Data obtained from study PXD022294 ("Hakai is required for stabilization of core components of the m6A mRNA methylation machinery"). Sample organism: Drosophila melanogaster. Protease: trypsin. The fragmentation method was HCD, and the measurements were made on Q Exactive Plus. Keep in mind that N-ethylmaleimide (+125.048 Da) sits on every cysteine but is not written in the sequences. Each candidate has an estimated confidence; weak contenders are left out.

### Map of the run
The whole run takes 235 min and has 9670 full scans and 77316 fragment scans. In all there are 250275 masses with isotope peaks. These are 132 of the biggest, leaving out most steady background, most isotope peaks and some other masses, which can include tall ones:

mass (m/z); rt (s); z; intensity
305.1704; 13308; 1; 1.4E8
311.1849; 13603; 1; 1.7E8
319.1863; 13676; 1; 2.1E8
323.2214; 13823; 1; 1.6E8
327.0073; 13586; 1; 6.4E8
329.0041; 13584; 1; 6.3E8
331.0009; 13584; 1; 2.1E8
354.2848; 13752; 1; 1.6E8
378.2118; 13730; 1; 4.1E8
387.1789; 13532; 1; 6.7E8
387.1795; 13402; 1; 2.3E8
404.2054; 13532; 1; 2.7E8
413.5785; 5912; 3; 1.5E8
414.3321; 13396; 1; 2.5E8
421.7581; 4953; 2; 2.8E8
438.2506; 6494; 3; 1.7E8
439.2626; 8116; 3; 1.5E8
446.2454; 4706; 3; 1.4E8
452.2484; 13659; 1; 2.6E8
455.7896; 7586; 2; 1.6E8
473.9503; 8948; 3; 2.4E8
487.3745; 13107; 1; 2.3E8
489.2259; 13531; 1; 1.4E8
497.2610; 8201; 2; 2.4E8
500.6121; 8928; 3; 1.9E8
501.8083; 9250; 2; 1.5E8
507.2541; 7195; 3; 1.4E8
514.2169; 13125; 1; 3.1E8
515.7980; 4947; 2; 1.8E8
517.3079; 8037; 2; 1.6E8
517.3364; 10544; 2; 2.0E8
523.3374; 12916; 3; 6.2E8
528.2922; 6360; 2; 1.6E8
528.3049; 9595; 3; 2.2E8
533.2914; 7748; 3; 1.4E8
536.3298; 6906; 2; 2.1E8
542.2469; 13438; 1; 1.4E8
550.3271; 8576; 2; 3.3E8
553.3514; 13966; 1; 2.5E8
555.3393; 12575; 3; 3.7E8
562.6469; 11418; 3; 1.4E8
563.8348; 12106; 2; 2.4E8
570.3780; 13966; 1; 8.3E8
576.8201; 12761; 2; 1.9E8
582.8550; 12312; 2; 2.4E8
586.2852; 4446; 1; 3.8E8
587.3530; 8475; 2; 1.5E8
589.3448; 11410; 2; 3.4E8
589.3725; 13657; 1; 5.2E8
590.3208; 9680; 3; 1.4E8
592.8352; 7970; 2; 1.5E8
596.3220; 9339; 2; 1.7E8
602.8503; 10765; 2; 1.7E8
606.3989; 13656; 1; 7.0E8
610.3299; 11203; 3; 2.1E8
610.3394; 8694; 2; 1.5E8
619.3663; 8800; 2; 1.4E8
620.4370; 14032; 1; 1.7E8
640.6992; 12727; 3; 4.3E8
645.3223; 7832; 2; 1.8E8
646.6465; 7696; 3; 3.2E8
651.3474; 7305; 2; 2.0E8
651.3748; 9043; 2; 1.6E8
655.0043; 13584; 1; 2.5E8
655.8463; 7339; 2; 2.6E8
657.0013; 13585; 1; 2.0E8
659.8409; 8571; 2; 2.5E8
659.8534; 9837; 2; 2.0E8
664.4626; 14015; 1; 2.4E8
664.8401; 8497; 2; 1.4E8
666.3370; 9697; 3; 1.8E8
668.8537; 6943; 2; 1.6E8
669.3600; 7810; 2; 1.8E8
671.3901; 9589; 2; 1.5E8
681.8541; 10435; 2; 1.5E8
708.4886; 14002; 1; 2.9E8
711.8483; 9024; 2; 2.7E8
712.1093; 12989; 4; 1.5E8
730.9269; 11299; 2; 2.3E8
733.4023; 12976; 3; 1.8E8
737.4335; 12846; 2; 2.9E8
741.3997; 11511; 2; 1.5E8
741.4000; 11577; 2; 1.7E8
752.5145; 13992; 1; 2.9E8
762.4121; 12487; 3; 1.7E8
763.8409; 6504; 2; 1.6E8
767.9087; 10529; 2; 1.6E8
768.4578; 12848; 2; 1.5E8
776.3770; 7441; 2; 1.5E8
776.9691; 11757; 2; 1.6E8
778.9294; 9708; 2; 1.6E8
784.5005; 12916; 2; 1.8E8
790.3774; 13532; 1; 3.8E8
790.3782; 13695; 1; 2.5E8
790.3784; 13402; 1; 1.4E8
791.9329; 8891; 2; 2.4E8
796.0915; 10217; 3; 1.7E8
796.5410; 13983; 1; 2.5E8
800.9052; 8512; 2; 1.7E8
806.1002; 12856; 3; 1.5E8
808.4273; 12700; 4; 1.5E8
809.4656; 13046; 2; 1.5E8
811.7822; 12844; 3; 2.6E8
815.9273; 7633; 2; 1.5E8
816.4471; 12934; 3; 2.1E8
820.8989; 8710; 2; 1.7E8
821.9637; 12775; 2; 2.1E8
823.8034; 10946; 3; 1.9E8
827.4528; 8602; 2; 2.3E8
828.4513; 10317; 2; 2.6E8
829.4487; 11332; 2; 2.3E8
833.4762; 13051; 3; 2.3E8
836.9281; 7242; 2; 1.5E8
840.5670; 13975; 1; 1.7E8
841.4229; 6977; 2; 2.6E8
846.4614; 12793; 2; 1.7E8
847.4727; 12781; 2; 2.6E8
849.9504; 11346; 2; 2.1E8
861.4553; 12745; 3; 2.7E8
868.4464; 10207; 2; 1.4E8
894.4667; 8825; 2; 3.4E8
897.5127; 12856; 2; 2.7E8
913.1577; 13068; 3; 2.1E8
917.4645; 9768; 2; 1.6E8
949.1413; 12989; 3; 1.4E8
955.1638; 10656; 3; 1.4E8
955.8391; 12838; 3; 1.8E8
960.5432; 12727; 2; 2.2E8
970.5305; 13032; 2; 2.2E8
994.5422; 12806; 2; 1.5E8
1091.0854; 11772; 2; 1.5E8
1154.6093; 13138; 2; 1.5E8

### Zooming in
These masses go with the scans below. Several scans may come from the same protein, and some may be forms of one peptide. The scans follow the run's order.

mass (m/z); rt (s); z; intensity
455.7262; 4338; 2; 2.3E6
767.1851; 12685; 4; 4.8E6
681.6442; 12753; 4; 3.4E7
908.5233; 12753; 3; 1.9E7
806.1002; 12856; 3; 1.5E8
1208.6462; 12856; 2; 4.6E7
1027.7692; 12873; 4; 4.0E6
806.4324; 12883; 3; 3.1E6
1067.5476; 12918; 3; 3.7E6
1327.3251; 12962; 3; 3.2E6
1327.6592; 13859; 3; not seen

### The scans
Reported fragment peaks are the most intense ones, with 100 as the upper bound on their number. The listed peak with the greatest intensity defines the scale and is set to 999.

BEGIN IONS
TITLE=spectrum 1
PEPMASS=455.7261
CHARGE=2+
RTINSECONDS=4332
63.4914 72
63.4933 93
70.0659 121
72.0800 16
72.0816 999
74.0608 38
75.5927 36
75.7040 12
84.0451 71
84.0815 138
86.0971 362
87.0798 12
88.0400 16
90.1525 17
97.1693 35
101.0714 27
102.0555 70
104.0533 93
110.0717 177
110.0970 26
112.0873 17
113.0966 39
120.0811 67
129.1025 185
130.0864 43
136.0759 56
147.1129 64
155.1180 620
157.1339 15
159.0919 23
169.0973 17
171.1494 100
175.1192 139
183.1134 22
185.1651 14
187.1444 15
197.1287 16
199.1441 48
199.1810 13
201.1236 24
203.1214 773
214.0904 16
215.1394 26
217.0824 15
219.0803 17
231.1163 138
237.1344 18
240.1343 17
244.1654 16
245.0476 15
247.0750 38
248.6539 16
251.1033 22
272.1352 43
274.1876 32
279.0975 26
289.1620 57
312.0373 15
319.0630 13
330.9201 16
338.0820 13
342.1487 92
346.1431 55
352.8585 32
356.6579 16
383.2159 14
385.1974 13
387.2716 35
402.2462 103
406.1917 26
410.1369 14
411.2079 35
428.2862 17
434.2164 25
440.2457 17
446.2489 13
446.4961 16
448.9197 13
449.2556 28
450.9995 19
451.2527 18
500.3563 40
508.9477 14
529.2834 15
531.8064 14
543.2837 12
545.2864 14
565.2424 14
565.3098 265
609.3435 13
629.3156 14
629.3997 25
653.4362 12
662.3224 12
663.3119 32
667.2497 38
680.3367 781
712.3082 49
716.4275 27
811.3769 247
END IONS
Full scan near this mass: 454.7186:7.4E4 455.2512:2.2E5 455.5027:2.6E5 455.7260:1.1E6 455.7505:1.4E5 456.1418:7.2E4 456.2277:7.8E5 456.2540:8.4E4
Top candidate: VMDYINR
Conf.: very strong
Other possibilities: -
Labelled peaks: 680.3367 -> y5 | 203.1214 -> a2 | 86.0971 -> L/I immonium | 565.3098 -> y4 | 811.3769 -> y6 | 175.1192 -> y1 | 231.1163 -> b2 | 402.2462 -> y3 | 104.0533 -> M immonium | 289.1620 -> y2 | 136.0759 -> Y immonium | 346.1431 -> b3 | 272.1352 -> y2-NH3 | 247.0750 -> MD internal | 663.3119 -> y5-NH3 | 406.1917 -> y6(2+) | 279.0975 -> DY internal | 251.1033 -> DY-CO internal | 219.0803 -> MD-CO internal | 112.0873 -> R-NH3 immonium | 88.0400 -> D immonium | 72.0800 -> V immonium | 410.1369 -> MDY internal | 662.3224 -> y5-H2O
Apparently also in the isolation window: EKELTHQVHSEILVR, 4+, precursor 455.25. Ions: 274.1876 -> y2 | 387.2716 -> y3 | 500.3563 -> y4 | 629.3997 -> y5 | 716.4275 -> y6

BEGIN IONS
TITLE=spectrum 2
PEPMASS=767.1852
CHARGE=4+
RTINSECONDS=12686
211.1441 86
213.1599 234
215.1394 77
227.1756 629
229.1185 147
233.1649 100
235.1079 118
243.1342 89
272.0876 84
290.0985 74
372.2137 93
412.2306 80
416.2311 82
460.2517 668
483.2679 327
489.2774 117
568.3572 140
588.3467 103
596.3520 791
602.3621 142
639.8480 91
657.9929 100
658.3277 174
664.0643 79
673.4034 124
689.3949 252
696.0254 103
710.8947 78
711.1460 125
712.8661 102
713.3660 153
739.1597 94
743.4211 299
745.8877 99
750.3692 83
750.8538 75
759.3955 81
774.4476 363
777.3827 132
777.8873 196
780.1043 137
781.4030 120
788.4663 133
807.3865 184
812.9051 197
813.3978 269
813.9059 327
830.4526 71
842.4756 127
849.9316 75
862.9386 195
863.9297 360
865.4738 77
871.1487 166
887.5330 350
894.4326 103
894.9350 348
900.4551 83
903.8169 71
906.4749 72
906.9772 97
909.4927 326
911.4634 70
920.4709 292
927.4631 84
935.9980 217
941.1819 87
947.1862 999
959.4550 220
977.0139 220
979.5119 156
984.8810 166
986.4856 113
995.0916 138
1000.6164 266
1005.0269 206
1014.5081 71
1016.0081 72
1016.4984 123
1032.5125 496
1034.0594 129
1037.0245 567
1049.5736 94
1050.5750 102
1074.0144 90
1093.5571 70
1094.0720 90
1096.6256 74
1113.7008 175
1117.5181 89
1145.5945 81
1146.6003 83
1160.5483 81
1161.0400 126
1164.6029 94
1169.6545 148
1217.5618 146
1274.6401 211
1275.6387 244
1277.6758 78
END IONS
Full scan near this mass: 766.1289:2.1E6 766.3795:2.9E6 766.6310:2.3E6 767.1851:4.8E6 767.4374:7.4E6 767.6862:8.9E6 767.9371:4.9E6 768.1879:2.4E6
Top candidate: IILDSSVFSDHRNLQNLLILTAIKADR
Conf.: very strong
Other possibilities: -
Labelled peaks: 947.1862 -> y25(3+) | 227.1756 -> b2 | 774.4476 -> y7 | 887.5330 -> y8 | 909.4927 -> y24(3+) | 920.4709 -> b16(2+) | 1000.6164 -> y9 | 977.0139 -> b17(2+) | 1113.7008 -> y10 | 984.8810 -> y26(3+) | 871.1487 -> y23(3+) | 1169.6545 -> y20(2+) | 602.3621 -> y5 | 995.0916 -> y17(2+) | 780.1043 -> y20(3+) | 673.4034 -> y6 | 489.2774 -> y4 | 272.0876 -> DSS-H2O internal | 290.0985 -> DSS internal | 911.4634 -> b16-H2O(2+)

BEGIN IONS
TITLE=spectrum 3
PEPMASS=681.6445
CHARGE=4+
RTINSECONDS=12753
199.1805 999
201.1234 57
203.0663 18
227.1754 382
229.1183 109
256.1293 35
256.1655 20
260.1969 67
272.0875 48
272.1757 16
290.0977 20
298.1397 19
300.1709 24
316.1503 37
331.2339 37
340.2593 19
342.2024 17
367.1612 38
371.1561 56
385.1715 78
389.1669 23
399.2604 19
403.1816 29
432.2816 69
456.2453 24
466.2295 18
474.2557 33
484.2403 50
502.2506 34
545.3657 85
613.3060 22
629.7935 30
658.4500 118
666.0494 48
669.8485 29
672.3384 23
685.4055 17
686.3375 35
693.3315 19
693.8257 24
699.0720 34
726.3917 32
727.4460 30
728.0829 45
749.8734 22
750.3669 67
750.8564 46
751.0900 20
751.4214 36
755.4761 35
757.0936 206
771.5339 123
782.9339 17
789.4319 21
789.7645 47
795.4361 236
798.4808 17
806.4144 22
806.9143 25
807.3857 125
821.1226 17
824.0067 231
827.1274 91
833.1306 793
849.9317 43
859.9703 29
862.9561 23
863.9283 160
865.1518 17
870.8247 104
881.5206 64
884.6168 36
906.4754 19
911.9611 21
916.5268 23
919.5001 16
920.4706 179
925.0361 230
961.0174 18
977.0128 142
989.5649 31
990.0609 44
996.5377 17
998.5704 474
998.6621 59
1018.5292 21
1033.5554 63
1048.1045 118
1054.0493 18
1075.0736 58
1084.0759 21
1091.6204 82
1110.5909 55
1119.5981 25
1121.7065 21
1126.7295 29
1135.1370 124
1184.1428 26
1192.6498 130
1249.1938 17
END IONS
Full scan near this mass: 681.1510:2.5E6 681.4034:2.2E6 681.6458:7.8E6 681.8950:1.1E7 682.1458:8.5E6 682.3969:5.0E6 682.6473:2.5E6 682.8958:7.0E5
Relative to scan 2, this peptide measures about 342.16 Da lighter. The peaks in common include scan 2's b2, b16(2+) and b17(2+). Shifted by that mass: that scan's y5 to 260.1969 (y2 here), y6 to 331.2339 (y3 here), y7 to 432.2816 (y4 here), y8 to 545.3657 (y5 here), y9 to 658.4500 (y6 here).
Top candidate: IILDSSVFSDHRNLQNLLILTAIK
Conf.: very strong
Other possibilities: -
Labelled peaks: 199.1805 -> a2 | 833.1306 -> y22(3+) | 998.5704 -> y17(2+) | 227.1754 -> b2 | 795.4361 -> y21(3+) | 824.0067 -> y14(2+) | 925.0361 -> y16(2+) | 757.0936 -> y20(3+) | 920.4706 -> b16(2+) | 977.0128 -> b17(2+) | 1192.6498 -> y21(2+) | 1135.1370 -> y20(2+) | 771.5339 -> y7 | 1048.1045 -> y18(2+) | 658.4500 -> y6 | 229.1183 -> LD internal | 870.8247 -> y23(3+) | 545.3657 -> y5 | 1091.6204 -> y19(2+) | 432.2816 -> y4 | 260.1969 -> y2 | 881.5206 -> y15(2+) | 1033.5554 -> b18(2+) | 998.6621 -> y9 | 201.1234 -> LD-CO internal | 272.0875 -> DSS-H2O internal | 666.0494 -> y17(3+) | 728.0829 -> y19(3+) | 990.0609 -> y17-NH3(2+) | 331.2339 -> y3 | 316.1503 -> LDS internal | 884.6168 -> y8 | 755.4761 -> y13(2+) | 699.0720 -> y18(3+) | 989.5649 -> y17-H2O(2+) | 1126.7295 -> y10 | 403.1816 -> LDSS internal | 1184.1428 -> y21-NH3(2+) | 916.5268 -> y16-NH3(2+) | 389.1669 -> DSSV internal | 911.9611 -> b16-NH3(2+) | 290.0977 -> DSS internal | 298.1397 -> LDS-H2O internal | 340.2593 -> b3 | 399.2604 -> ILTA internal | 203.0663 -> DS internal | 342.2024 -> ILD internal | 1249.1938 -> y22(2+)

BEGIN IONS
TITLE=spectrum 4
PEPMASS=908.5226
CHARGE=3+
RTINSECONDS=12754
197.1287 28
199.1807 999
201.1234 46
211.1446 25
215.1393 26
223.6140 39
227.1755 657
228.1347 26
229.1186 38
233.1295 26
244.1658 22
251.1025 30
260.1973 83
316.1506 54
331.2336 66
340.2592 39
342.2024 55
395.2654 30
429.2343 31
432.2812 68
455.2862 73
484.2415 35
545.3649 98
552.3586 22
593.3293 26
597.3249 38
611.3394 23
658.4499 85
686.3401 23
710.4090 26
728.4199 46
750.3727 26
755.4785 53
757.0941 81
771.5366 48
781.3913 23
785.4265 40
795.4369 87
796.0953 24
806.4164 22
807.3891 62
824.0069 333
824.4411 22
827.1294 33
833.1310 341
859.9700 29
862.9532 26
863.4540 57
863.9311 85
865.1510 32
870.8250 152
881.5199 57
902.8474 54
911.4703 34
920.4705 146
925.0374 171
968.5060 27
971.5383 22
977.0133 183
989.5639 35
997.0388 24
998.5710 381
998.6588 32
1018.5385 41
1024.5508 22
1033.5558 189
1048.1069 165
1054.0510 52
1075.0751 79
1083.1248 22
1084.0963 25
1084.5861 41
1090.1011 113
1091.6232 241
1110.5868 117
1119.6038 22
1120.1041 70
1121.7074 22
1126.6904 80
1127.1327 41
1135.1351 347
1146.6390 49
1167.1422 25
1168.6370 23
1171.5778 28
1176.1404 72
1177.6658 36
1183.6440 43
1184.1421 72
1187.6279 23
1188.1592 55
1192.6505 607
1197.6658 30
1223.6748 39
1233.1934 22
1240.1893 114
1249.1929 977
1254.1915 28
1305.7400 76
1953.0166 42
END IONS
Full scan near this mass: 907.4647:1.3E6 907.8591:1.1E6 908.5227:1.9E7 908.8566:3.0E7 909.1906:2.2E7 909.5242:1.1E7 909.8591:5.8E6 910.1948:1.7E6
The same neutral mass as scan 3, at another charge and at about the same time. The peaks in common include scan 3's y18(2+), y19(2+), y20(2+), y21(2+), y21(3+), y22(2+), y22(3+) and y23(3+).
Top candidate: IILDSSVFSDHRNLQNLLILTAIK
Conf.: very strong
Other possibilities: -
Labelled peaks: 199.1807 -> a2 | 1249.1929 -> y22(2+) | 227.1755 -> b2 | 1192.6505 -> y21(2+) | 998.5710 -> y17(2+) | 1135.1351 -> y20(2+) | 833.1310 -> y22(3+) | 824.0069 -> y14(2+) | 1091.6232 -> y19(2+) | 1033.5558 -> b18(2+) | 977.0133 -> b17(2+) | 925.0374 -> y16(2+) | 1048.1069 -> y18(2+) | 870.8250 -> y23(3+) | 920.4705 -> b16(2+) | 1240.1893 -> y22-H2O(2+) | 1090.1011 -> b19(2+) | 545.3649 -> y5 | 795.4369 -> y21(3+) | 658.4499 -> y6 | 260.1973 -> y2 | 1305.7400 -> y23(2+) | 455.2862 -> b4 | 1184.1421 -> y21-NH3(2+) | 432.2812 -> y4 | 331.2336 -> y3 | 863.4540 -> b15(2+) | 881.5199 -> y15(2+) | 342.2024 -> ILD internal | 1188.1592 -> b21-H2O(2+) | 902.8474 -> prec-NH3(3+) | 316.1506 -> LDS internal | 755.4785 -> y13(2+) | 1146.6390 -> b20(2+) | 771.5366 -> y7 | 201.1234 -> LD-CO internal | 728.4199 -> b7 | 1183.6440 -> y21-H2O(2+) | 1953.0166 -> b17 | 1223.6748 -> b22-H2O(2+) | 340.2592 -> b3 | 229.1186 -> LD internal | 989.5639 -> y17-H2O(2+) | 911.4703 -> b16-H2O(2+) | 998.6588 -> y9 | 429.2343 -> ILDS internal | 197.1287 -> LT-H2O internal | 968.5060 -> b17-NH3(2+) | 710.4090 -> b7-H2O | 228.1347 -> NL internal | 215.1393 -> LT internal | 611.3394 -> b6-H2O | 1024.5508 -> b18-H2O(2+)

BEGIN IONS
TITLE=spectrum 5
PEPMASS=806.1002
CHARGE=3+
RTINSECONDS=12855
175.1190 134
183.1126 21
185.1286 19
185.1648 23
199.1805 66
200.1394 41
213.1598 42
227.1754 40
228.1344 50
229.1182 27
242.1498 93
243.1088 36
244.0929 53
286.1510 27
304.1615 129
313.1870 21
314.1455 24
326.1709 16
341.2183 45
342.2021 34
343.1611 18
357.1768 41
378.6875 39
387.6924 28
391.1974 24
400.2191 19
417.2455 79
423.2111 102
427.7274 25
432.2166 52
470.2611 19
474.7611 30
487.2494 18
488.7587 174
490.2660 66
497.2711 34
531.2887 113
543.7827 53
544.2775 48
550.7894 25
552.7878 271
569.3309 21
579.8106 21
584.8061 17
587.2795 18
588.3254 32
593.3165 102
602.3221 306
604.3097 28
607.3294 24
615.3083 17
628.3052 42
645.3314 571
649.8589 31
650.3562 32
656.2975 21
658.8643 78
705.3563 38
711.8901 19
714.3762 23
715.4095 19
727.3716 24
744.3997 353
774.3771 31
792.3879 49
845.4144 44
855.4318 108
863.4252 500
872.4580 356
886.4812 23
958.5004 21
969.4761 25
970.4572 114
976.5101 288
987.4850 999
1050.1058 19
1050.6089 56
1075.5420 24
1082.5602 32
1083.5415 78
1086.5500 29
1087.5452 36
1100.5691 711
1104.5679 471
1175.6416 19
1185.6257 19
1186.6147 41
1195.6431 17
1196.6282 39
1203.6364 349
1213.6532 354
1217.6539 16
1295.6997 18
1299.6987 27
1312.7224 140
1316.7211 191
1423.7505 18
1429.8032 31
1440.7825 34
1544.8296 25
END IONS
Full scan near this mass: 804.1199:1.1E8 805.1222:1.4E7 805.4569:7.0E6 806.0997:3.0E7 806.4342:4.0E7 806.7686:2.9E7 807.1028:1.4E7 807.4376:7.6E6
Top candidate: KFDVNTSAIQVLIDQVNNLER
Conf.: very strong
Other possibilities: -
Labelled peaks: 987.4850 -> y8 | 1100.5691 -> y9 | 645.3314 -> y5 | 863.4252 -> b8 | 1104.5679 -> b10 | 872.4580 -> y7 | 1213.6532 -> y10 | 744.3997 -> y6 | 1203.6364 -> b11 | 602.3221 -> b11(2+) | 976.5101 -> b9 | 552.7878 -> b10(2+) | 1316.7211 -> b12 | 488.7587 -> b9(2+) | 1312.7224 -> y11 | 175.1190 -> y1 | 304.1615 -> y2 | 970.4572 -> y8-NH3 | 531.2887 -> y4 | 855.4318 -> y7-NH3 | 423.2111 -> b8-H2O(2+) | 593.3165 -> b11-H2O(2+) | 242.1498 -> IQ internal | 417.2455 -> y3 | 1083.5415 -> y9-NH3 | 658.8643 -> b12(2+) | 490.2660 -> b4 | 199.1805 -> LI-CO internal | 543.7827 -> b10-H2O(2+) | 244.0929 -> DQ internal | 432.2166 -> b8(2+) | 228.1344 -> QV internal | 792.3879 -> b7 | 544.2775 -> b10-NH3(2+) | 341.2183 -> IQV internal | 845.4144 -> b8-H2O | 628.3052 -> y5-NH3 | 213.1598 -> VL internal | 357.1768 -> IDQ internal | 1186.6147 -> b11-NH3 | 200.1394 -> QV-CO internal | 227.1754 -> LI internal | 1196.6282 -> y10-NH3 | 705.3563 -> b6 | 1087.5452 -> b10-NH3 | 342.2021 -> LID internal | 1440.7825 -> y12 | 1082.5602 -> y9-H2O | 650.3562 -> b12-NH3(2+) | 774.3771 -> b7-H2O | 1429.8032 -> b13 | 649.8589 -> b12-H2O(2+) | 1086.5500 -> b10-H2O | 604.3097 -> b5 | 387.6924 -> b7-H2O(2+) | 229.1182 -> ID internal | 1299.6987 -> b12-NH3 | 286.1510 -> y2-H2O | 427.7274 -> y7-H2O(2+) | 550.7894 -> y9(2+) | 1544.8296 -> b14 | 969.4761 -> y8-H2O | 391.1974 -> b3 | 727.3716 -> y6-NH3 | 607.3294 -> y10(2+) | 886.4812 -> b16(2+) | 714.3762 -> y19(3+) | 185.1648 -> VL-CO internal | 958.5004 -> b9-H2O | 313.1870 -> AIQ internal | 711.8901 -> y12-H2O(2+) | 185.1286 -> AI internal | 715.4095 -> b13(2+) | 400.2191 -> y3-NH3 | 1185.6257 -> b11-H2O | 470.2611 -> LIDQ internal | 1175.6416 -> a11 | 1295.6997 -> y11-NH3 | 343.1611 -> DQV internal | 587.2795 -> b5-NH3 | 1423.7505 -> y12-NH3 | 1195.6431 -> y10-H2O

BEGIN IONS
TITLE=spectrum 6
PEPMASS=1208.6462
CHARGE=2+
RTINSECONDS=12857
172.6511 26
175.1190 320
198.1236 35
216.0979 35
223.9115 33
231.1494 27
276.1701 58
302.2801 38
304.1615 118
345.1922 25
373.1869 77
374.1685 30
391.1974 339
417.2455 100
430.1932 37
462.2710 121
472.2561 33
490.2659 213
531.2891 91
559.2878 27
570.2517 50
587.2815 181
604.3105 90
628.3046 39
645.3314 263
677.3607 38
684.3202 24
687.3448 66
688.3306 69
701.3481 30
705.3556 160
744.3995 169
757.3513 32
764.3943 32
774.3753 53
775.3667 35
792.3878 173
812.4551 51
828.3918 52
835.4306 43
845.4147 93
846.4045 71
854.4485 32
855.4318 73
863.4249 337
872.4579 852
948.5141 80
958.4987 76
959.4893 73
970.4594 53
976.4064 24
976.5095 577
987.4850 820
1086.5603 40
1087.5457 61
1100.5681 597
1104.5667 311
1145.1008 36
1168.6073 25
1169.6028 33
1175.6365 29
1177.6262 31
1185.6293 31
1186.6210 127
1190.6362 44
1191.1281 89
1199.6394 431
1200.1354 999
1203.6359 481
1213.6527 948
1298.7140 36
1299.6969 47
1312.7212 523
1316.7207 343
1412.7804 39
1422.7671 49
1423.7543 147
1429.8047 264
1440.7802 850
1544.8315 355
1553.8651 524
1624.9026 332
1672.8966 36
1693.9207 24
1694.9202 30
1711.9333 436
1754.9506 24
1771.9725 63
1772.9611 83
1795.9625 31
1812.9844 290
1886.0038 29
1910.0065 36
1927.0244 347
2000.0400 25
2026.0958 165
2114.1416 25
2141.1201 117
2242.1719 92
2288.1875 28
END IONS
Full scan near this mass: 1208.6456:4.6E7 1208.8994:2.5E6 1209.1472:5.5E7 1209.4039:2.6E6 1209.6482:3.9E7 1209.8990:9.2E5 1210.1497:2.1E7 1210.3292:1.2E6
The same neutral mass as scan 5, in a different charge state and at about the same time. The peaks in common include scan 5's y5, y6, y7, y8, y9, y10, y11 and y12.
Top candidate: KFDVNTSAIQVLIDQVNNLER
Conf.: very strong
Other possibilities: -
Labelled peaks: 1200.1354 -> prec-NH3(2+) | 1213.6527 -> y10 | 872.4579 -> y7 | 1440.7802 -> y12 | 987.4850 -> y8 | 1100.5681 -> y9 | 976.5095 -> b9 | 1553.8651 -> y13 | 1312.7212 -> y11 | 1203.6359 -> b11 | 1711.9333 -> y15 | 1199.6394 -> prec-H2O(2+) | 1544.8315 -> b14 | 1927.0244 -> y17 | 1316.7207 -> b12 | 391.1974 -> b3 | 863.4249 -> b8 | 1624.9026 -> y14 | 175.1190 -> y1 | 1104.5667 -> b10 | 1812.9844 -> y16 | 1429.8047 -> b13 | 645.3314 -> y5 | 490.2659 -> b4 | 587.2815 -> b5-NH3 | 792.3878 -> b7 | 744.3995 -> y6 | 2026.0958 -> y18 | 705.3556 -> b6 | 1423.7543 -> y12-NH3 | 1186.6210 -> b11-NH3 | 462.2710 -> a4 | 304.1615 -> y2 | 2141.1201 -> y19 | 417.2455 -> y3 | 845.4147 -> b8-H2O | 2242.1719 -> b20 | 531.2891 -> y4 | 604.3105 -> b5 | 1772.9611 -> b16 M+1 | 948.5141 -> a9 | 373.1869 -> b3-H2O | 958.4987 -> b9-H2O | 959.4893 -> b9-NH3 | 855.4318 -> y7-NH3 | 846.4045 -> b8-NH3 | 688.3306 -> b6-NH3 | 687.3448 -> b6-H2O | 1771.9725 -> b16 | 1087.5457 -> b10-NH3 | 276.1701 -> b2 | 774.3753 -> b7-H2O | 970.4594 -> y8-NH3 | 1422.7671 -> y12-H2O | 1299.6969 -> b12-NH3 | 835.4306 -> a8 | 1086.5603 -> b10-H2O | 628.3046 -> y5-NH3 | 1412.7804 -> b13-NH3 | 677.3607 -> a6 | 430.1932 -> DVNT internal | 1672.8966 -> b15 | 1910.0065 -> y17-NH3 | 1298.7140 -> b12-H2O | 216.0979 -> NT internal | 775.3667 -> b7-NH3 | 472.2561 -> b4-H2O | 854.4485 -> y7-H2O | 764.3943 -> a7 | 1795.9625 -> y16-NH3 | 1185.6293 -> b11-H2O | 374.1685 -> b3-NH3 | 1694.9202 -> y15-NH3 | 1886.0038 -> b17 | 1175.6365 -> a11 | 2288.1875 -> y20 | 2000.0400 -> b18 | 1693.9207 -> y15-H2O

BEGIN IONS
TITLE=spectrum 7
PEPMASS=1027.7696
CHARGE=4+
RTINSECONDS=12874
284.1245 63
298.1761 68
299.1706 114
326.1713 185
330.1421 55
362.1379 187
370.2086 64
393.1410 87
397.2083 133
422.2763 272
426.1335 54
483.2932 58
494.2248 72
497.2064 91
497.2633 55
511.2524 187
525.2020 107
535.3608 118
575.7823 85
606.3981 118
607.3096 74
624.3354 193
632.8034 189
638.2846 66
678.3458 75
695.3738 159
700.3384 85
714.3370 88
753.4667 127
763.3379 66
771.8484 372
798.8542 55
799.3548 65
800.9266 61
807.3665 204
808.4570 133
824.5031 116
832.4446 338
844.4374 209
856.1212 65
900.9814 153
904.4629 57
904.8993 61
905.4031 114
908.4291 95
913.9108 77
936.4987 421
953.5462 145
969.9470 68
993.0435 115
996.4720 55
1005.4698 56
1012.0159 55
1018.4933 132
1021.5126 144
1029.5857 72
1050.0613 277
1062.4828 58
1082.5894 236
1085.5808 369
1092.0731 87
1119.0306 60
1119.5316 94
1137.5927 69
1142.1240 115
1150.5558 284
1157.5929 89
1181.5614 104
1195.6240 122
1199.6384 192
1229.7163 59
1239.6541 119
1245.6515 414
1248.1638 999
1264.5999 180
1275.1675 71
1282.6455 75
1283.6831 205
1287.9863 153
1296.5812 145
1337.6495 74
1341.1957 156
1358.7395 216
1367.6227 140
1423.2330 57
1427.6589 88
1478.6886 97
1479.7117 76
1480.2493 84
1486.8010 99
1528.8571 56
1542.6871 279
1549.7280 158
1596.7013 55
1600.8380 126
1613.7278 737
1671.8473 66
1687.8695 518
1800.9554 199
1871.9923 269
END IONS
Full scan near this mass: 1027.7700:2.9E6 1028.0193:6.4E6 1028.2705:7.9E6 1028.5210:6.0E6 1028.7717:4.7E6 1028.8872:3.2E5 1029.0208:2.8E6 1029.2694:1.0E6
Top candidate: VM(+15.99)DYINRLENYDAPDIANIAISNQLYEEAFAIFKK
Conf.: very strong
Other possibilities: -
Labelled peaks: 1248.1638 -> y22(2+) | 1613.7278 -> b13 | 1687.8695 -> y14 | 936.4987 -> y16(2+) | 1245.6515 -> y10 | 771.8484 -> b12(2+) | 1085.5808 -> y19(2+) | 832.4446 -> y22(3+) | 1150.5558 -> b9 | 1542.6871 -> b12 | 1050.0613 -> y18(2+) | 422.2763 -> y3 | 1871.9923 -> y16 | 1082.5894 -> y9 | 1358.7395 -> y11 | 844.4374 -> y14(2+) | 1283.6831 -> y23(2+) | 807.3665 -> b13(2+) | 1800.9554 -> y15 | 624.3354 -> PDIANI internal | 1199.6384 -> y21(2+) | 632.8034 -> b10(2+) | 362.1379 -> b3 | 511.2524 -> PDIAN internal | 326.1713 -> PDI internal | 1264.5999 -> b10 | 1549.7280 -> b13-CH4SO | 1341.1957 -> y24(2+) | 1287.9863 -> y33(3+) | 900.9814 -> y15(2+) | 953.5462 -> y8 | 1021.5126 -> b8 | 397.2083 -> APDI internal | 753.4667 -> y6 | 1600.8380 -> y13 | 1239.6541 -> y22-NH3(2+) | 606.3981 -> y5 | 535.3608 -> y4 | 824.5031 -> y7 | 1142.1240 -> y20(2+) | 993.0435 -> y17(2+) | 299.1706 -> IAN internal | 905.4031 -> b15-NH3(2+) M+1 | 525.2020 -> b4 | 1486.8010 -> y12 | 1478.6886 -> b12-CH4SO | 908.4291 -> b7 | 1119.5316 -> b19(2+) M+1 | 497.2064 -> a4 | 1157.5929 -> y30(3+) | 714.3370 -> b11(2+) | 1427.6589 -> b11 | 393.1410 -> NYD internal | 575.7823 -> b9(2+) | 1275.1675 -> y23-NH3(2+) | 969.9470 -> b16(2+) | 638.2846 -> b5 | 763.3379 -> b12-NH3(2+) | 799.3548 -> b13-NH3(2+) M+1 | 856.1212 -> y23(3+) | 370.2086 -> ANIA internal | 284.1245 -> DAP internal | 904.8993 -> b15-NH3(2+) | 800.9266 -> y13(2+) | 1119.0306 -> b19(2+) | 1062.4828 -> b18(2+) | 1005.4698 -> b17(2+) | 330.1421 -> SNQ internal | 1596.7013 -> b13-NH3 | 996.4720 -> b17-H2O(2+) | 798.8542 -> b13-NH3(2+) | 426.1335 -> M(+15.99)DY internal

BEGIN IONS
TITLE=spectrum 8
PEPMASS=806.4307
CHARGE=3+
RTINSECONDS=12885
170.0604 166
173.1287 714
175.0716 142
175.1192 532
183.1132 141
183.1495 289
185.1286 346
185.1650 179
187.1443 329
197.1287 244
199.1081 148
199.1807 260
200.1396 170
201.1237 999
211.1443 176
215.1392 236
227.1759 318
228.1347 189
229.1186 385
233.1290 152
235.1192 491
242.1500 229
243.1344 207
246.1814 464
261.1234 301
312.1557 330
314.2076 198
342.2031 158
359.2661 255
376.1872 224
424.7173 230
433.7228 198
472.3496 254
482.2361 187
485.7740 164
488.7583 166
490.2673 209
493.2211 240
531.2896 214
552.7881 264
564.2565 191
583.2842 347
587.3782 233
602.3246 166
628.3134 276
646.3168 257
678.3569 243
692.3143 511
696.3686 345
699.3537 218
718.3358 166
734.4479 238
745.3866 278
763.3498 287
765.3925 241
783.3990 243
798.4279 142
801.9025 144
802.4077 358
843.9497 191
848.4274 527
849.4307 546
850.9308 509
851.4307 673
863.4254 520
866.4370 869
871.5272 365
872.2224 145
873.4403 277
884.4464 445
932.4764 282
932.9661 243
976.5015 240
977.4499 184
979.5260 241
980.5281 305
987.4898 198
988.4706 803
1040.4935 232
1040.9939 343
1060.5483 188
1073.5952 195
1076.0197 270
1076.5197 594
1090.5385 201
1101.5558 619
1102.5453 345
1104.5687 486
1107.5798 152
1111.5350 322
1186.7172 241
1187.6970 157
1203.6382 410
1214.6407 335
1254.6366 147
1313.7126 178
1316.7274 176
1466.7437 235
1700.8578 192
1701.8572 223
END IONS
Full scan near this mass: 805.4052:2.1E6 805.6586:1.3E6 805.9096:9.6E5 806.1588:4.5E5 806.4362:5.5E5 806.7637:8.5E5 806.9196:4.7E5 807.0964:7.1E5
Relative to scan 5, the neutral mass is about 0.99 Da heavier. Recurring here: that scan's b9(2+), b10, b10(2+), b11, b11(2+), b12, y1 and y4. Moved by the same mass: scan 5's y5 to 646.3168, y6 to 745.3866, y7 to 873.4403, y8 to 988.4706, y9 to 1101.5558.
Top candidate: KFDVNTSAIQVLIDQVN(+0.98)NLER
Conf.: strong
Other possibilities: -
Labelled peaks: 988.4706 -> y8 | 1101.5558 -> y9 | 175.1192 -> y1 | 863.4254 -> b8 | 1104.5687 -> b10 | 1203.6382 -> b11 | 1214.6407 -> y10 | 745.3866 -> y6 | 873.4403 -> y7 | 552.7881 -> b10(2+) | 646.3168 -> y5 | 531.2896 -> y4 | 490.2673 -> b4 | 1313.7126 -> y11 | 1316.7274 -> b12 | 488.7583 -> b9(2+) | 602.3246 -> b11(2+) | 342.2031 -> LID internal

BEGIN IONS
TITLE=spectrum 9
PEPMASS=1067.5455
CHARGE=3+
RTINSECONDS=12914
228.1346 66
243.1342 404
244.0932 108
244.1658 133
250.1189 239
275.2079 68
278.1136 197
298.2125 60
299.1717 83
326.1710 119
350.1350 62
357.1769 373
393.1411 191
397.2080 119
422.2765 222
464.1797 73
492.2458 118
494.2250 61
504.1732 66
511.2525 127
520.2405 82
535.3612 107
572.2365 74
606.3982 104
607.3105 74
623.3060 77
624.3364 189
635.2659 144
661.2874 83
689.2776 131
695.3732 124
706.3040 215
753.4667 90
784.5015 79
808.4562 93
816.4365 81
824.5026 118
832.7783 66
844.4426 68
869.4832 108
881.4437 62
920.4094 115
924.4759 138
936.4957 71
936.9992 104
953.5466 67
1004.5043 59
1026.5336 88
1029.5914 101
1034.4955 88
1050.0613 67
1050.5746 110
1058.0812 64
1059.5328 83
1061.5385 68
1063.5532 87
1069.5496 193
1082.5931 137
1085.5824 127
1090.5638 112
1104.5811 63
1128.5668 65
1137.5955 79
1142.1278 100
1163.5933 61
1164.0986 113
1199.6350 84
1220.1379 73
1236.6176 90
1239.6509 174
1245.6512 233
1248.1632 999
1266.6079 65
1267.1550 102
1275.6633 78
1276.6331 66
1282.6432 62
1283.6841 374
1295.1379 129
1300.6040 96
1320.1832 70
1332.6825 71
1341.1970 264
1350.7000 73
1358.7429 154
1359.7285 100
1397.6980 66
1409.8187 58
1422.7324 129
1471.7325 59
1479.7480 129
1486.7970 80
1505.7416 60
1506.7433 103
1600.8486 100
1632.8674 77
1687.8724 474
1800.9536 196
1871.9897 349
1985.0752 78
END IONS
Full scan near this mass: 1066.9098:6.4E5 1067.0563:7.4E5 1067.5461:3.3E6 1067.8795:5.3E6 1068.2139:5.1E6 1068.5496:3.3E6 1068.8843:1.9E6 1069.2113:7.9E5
Compared with scan 7, the neutral mass is about 907.43 Da lighter. The peaks in common include that scan's y16(2+), y18(2+), y19(2+), y20(2+), y21(2+), y22(2+), y23(2+) and y24(2+). Moved by the same mass: that scan's b12 to 635.2659 (b5 here), b13 to 706.3040 (b6 here).
Top candidate: LENYDAPDIANIAISNQLYEEAFAIFKK
Conf.: very strong
Other possibilities: -
Labelled peaks: 1248.1632 -> y22(2+) | 1687.8724 -> y14 | 243.1342 -> b2 | 1283.6841 -> y23(2+) | 357.1769 -> b3 | 1871.9897 -> y16 | 1341.1970 -> y24(2+) | 250.1189 -> NY-CO internal | 1245.6512 -> y10 | 422.2765 -> y3 | 706.3040 -> b6 | 278.1136 -> NY internal | 1800.9536 -> y15 | 393.1411 -> NYD internal | 624.3364 -> PDIANI internal | 1239.6509 -> y22-NH3(2+) | 1358.7429 -> y11 | 635.2659 -> b5 | 1082.5931 -> y9 | 689.2776 -> b6-NH3 | 1422.7324 -> y25(2+) | 1479.7480 -> y26(2+) | 511.2525 -> PDIAN internal | 1085.5824 -> y19(2+) | 326.1710 -> PDI internal | 397.2080 -> APDI internal | 492.2458 -> a4 | 824.5026 -> y7 | 244.0932 -> EN internal | 535.3612 -> y4 | 936.9992 -> y16(2+) M+1 | 606.3982 -> y5 | 1142.1278 -> y20(2+) | 1600.8486 -> y13 | 753.4667 -> y6 | 1199.6350 -> y21(2+) | 299.1717 -> IAN internal | 520.2405 -> b4 | 1486.7970 -> y12 | 1985.0752 -> y17 | 464.1797 -> NYDA internal | 936.4957 -> y16(2+) | 1332.6825 -> y24-NH3(2+) | 275.2079 -> y2 | 844.4426 -> y14(2+) | 1061.5385 -> prec-H2O(3+) | 953.5466 -> y8 | 1050.0613 -> y18(2+) | 228.1346 -> NI internal | 350.1350 -> YDA internal | 298.2125 -> IAI internal

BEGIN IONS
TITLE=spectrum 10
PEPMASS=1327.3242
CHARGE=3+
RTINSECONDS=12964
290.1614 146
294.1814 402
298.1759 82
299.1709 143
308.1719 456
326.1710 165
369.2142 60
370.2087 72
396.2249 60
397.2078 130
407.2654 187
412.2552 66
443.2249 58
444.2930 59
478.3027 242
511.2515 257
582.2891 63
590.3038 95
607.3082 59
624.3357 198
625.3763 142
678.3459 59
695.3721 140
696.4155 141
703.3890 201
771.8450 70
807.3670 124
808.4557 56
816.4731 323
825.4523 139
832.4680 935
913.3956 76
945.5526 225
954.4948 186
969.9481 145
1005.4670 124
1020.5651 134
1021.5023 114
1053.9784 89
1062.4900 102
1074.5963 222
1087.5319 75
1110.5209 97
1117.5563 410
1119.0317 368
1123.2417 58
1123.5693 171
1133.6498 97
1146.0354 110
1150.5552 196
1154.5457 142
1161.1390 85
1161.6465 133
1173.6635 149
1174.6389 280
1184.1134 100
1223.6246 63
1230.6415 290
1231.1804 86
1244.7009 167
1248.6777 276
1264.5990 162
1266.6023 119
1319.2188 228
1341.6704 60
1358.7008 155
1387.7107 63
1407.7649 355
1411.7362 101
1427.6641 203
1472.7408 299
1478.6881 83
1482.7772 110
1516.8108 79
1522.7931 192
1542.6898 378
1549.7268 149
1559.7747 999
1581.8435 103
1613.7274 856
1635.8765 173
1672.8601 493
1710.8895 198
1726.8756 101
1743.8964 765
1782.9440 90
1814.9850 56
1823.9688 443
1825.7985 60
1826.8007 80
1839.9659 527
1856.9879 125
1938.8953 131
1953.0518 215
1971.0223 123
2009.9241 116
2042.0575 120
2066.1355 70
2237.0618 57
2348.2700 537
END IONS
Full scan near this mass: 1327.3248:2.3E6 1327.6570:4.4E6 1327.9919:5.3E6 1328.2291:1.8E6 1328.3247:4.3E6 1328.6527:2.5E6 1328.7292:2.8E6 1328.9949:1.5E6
Relative to scan 7, the neutral mass is about 128.10 Da lighter. Shared peaks include that scan's b12, b12(2+), b13, b13(2+), b16(2+), b17(2+), b18(2+) and b19(2+). Shifted by that mass: scan 7's y3 to 294.1814 (y2 here), y4 to 407.2654 (y3 here), y5 to 478.3027 (y4 here), y6 to 625.3763 (y5 here), y8 to 825.4523 (y7 here).
Top candidate: VM(+15.99)DYINRLENYDAPDIANIAISNQLYEEAFAIFK
Conf.: very strong
Other possibilities: -
Labelled peaks: 1559.7747 -> y13 | 1613.7274 -> b13 | 1743.8964 -> y15 | 1839.9659 -> y16-NH3 | 1672.8601 -> y14 | 1117.5563 -> y9 | 294.1814 -> y2 | 1542.6898 -> b12 | 1119.0317 -> b19(2+) | 1472.7408 -> y12 | 1230.6415 -> y10 | 511.2515 -> PDIAN internal | 478.3027 -> y4 | 1427.6641 -> b11 | 624.3357 -> PDIANI internal | 1150.5552 -> b9 | 407.2654 -> y3 | 954.4948 -> y8 | 326.1710 -> PDI internal | 1264.5990 -> b10 | 1358.7008 -> y11 | 1549.7268 -> b13-CH4SO | 969.9481 -> b16(2+) | 299.1709 -> IAN internal | 1154.5457 -> b20(2+) | 625.3763 -> y5 | 825.4523 -> y7 | 1938.8953 -> b16 | 397.2078 -> APDI internal | 1856.9879 -> y16 | 1005.4670 -> b17(2+) | 807.3670 -> b13(2+) | 1971.0223 -> y17 | 2042.0575 -> y18 | 2009.9241 -> b17 | 1146.0354 -> b20-NH3(2+) | 1062.4900 -> b18(2+) | 1726.8756 -> y15-NH3 | 1184.1134 -> y21(2+) | 1110.5209 -> b19-NH3(2+) | 1053.9784 -> b18-NH3(2+) | 1478.6881 -> b12-CH4SO | 1826.8007 -> b15 M+1 | 370.2087 -> ANIA internal | 771.8450 -> b12(2+) | 412.2552 -> IANI internal | 1825.7985 -> b15 | 1341.6704 -> y11-NH3 | 607.3082 -> y10-NH3(2+) | 443.2249 -> ISNQ internal | 2237.0618 -> b19

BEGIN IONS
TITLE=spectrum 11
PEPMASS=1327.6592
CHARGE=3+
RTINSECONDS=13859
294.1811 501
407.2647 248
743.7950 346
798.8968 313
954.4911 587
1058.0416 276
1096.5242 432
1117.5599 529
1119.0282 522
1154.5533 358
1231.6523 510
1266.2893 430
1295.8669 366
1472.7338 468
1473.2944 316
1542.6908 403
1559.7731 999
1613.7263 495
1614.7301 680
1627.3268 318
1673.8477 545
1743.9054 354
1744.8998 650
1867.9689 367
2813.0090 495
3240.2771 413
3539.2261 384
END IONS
Top candidate: VM(+15.99)DYINRLENYDAPDIANIAISNQLYEEAFAIFK selected as M+1
Conf.: strong
Other possibilities: -
Labelled peaks: 1559.7731 -> y13 | 1614.7301 -> b13 M+1 | 1744.8998 -> y15 M+1 | 954.4911 -> y8 | 1117.5599 -> y9 | 1119.0282 -> b19(2+) | 294.1811 -> y2 | 1613.7263 -> b13 | 1472.7338 -> y12 | 1542.6908 -> b12 | 1154.5533 -> b20(2+) | 1743.9054 -> y15 | 407.2647 -> y3

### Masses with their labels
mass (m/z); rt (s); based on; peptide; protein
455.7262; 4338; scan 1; VMDYINR; Chc
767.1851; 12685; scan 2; IILDSSVFSDHRNLQNLLILTAIKADR; Chc
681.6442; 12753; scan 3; IILDSSVFSDHRNLQNLLILTAIK; Chc
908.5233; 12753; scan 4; IILDSSVFSDHRNLQNLLILTAIK; Chc
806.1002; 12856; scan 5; KFDVNTSAIQVLIDQVNNLER; Chc
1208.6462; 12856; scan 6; KFDVNTSAIQVLIDQVNNLER; Chc
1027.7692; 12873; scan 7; VM(+15.99)DYINRLENYDAPDIANIAISNQLYEEAFAIFKK; Chc
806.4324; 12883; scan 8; KFDVNTSAIQVLIDQVN(+0.98)NLER; Chc
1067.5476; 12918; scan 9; LENYDAPDIANIAISNQLYEEAFAIFKK; Chc
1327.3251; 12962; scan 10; VM(+15.99)DYINRLENYDAPDIANIAISNQLYEEAFAIFK; Chc
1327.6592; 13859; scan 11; VM(+15.99)DYINRLENYDAPDIANIAISNQLYEEAFAIFK selected as M+1; Chc

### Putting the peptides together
- Scans 1, 2, 3, 4, 5, 6, 7, 8, 9, 10 and 11: 7 peptides of Clathrin heavy chain (Chc, P29742). These scans cover residues 1012-1038 and 1041-1095 of its 1678 residues.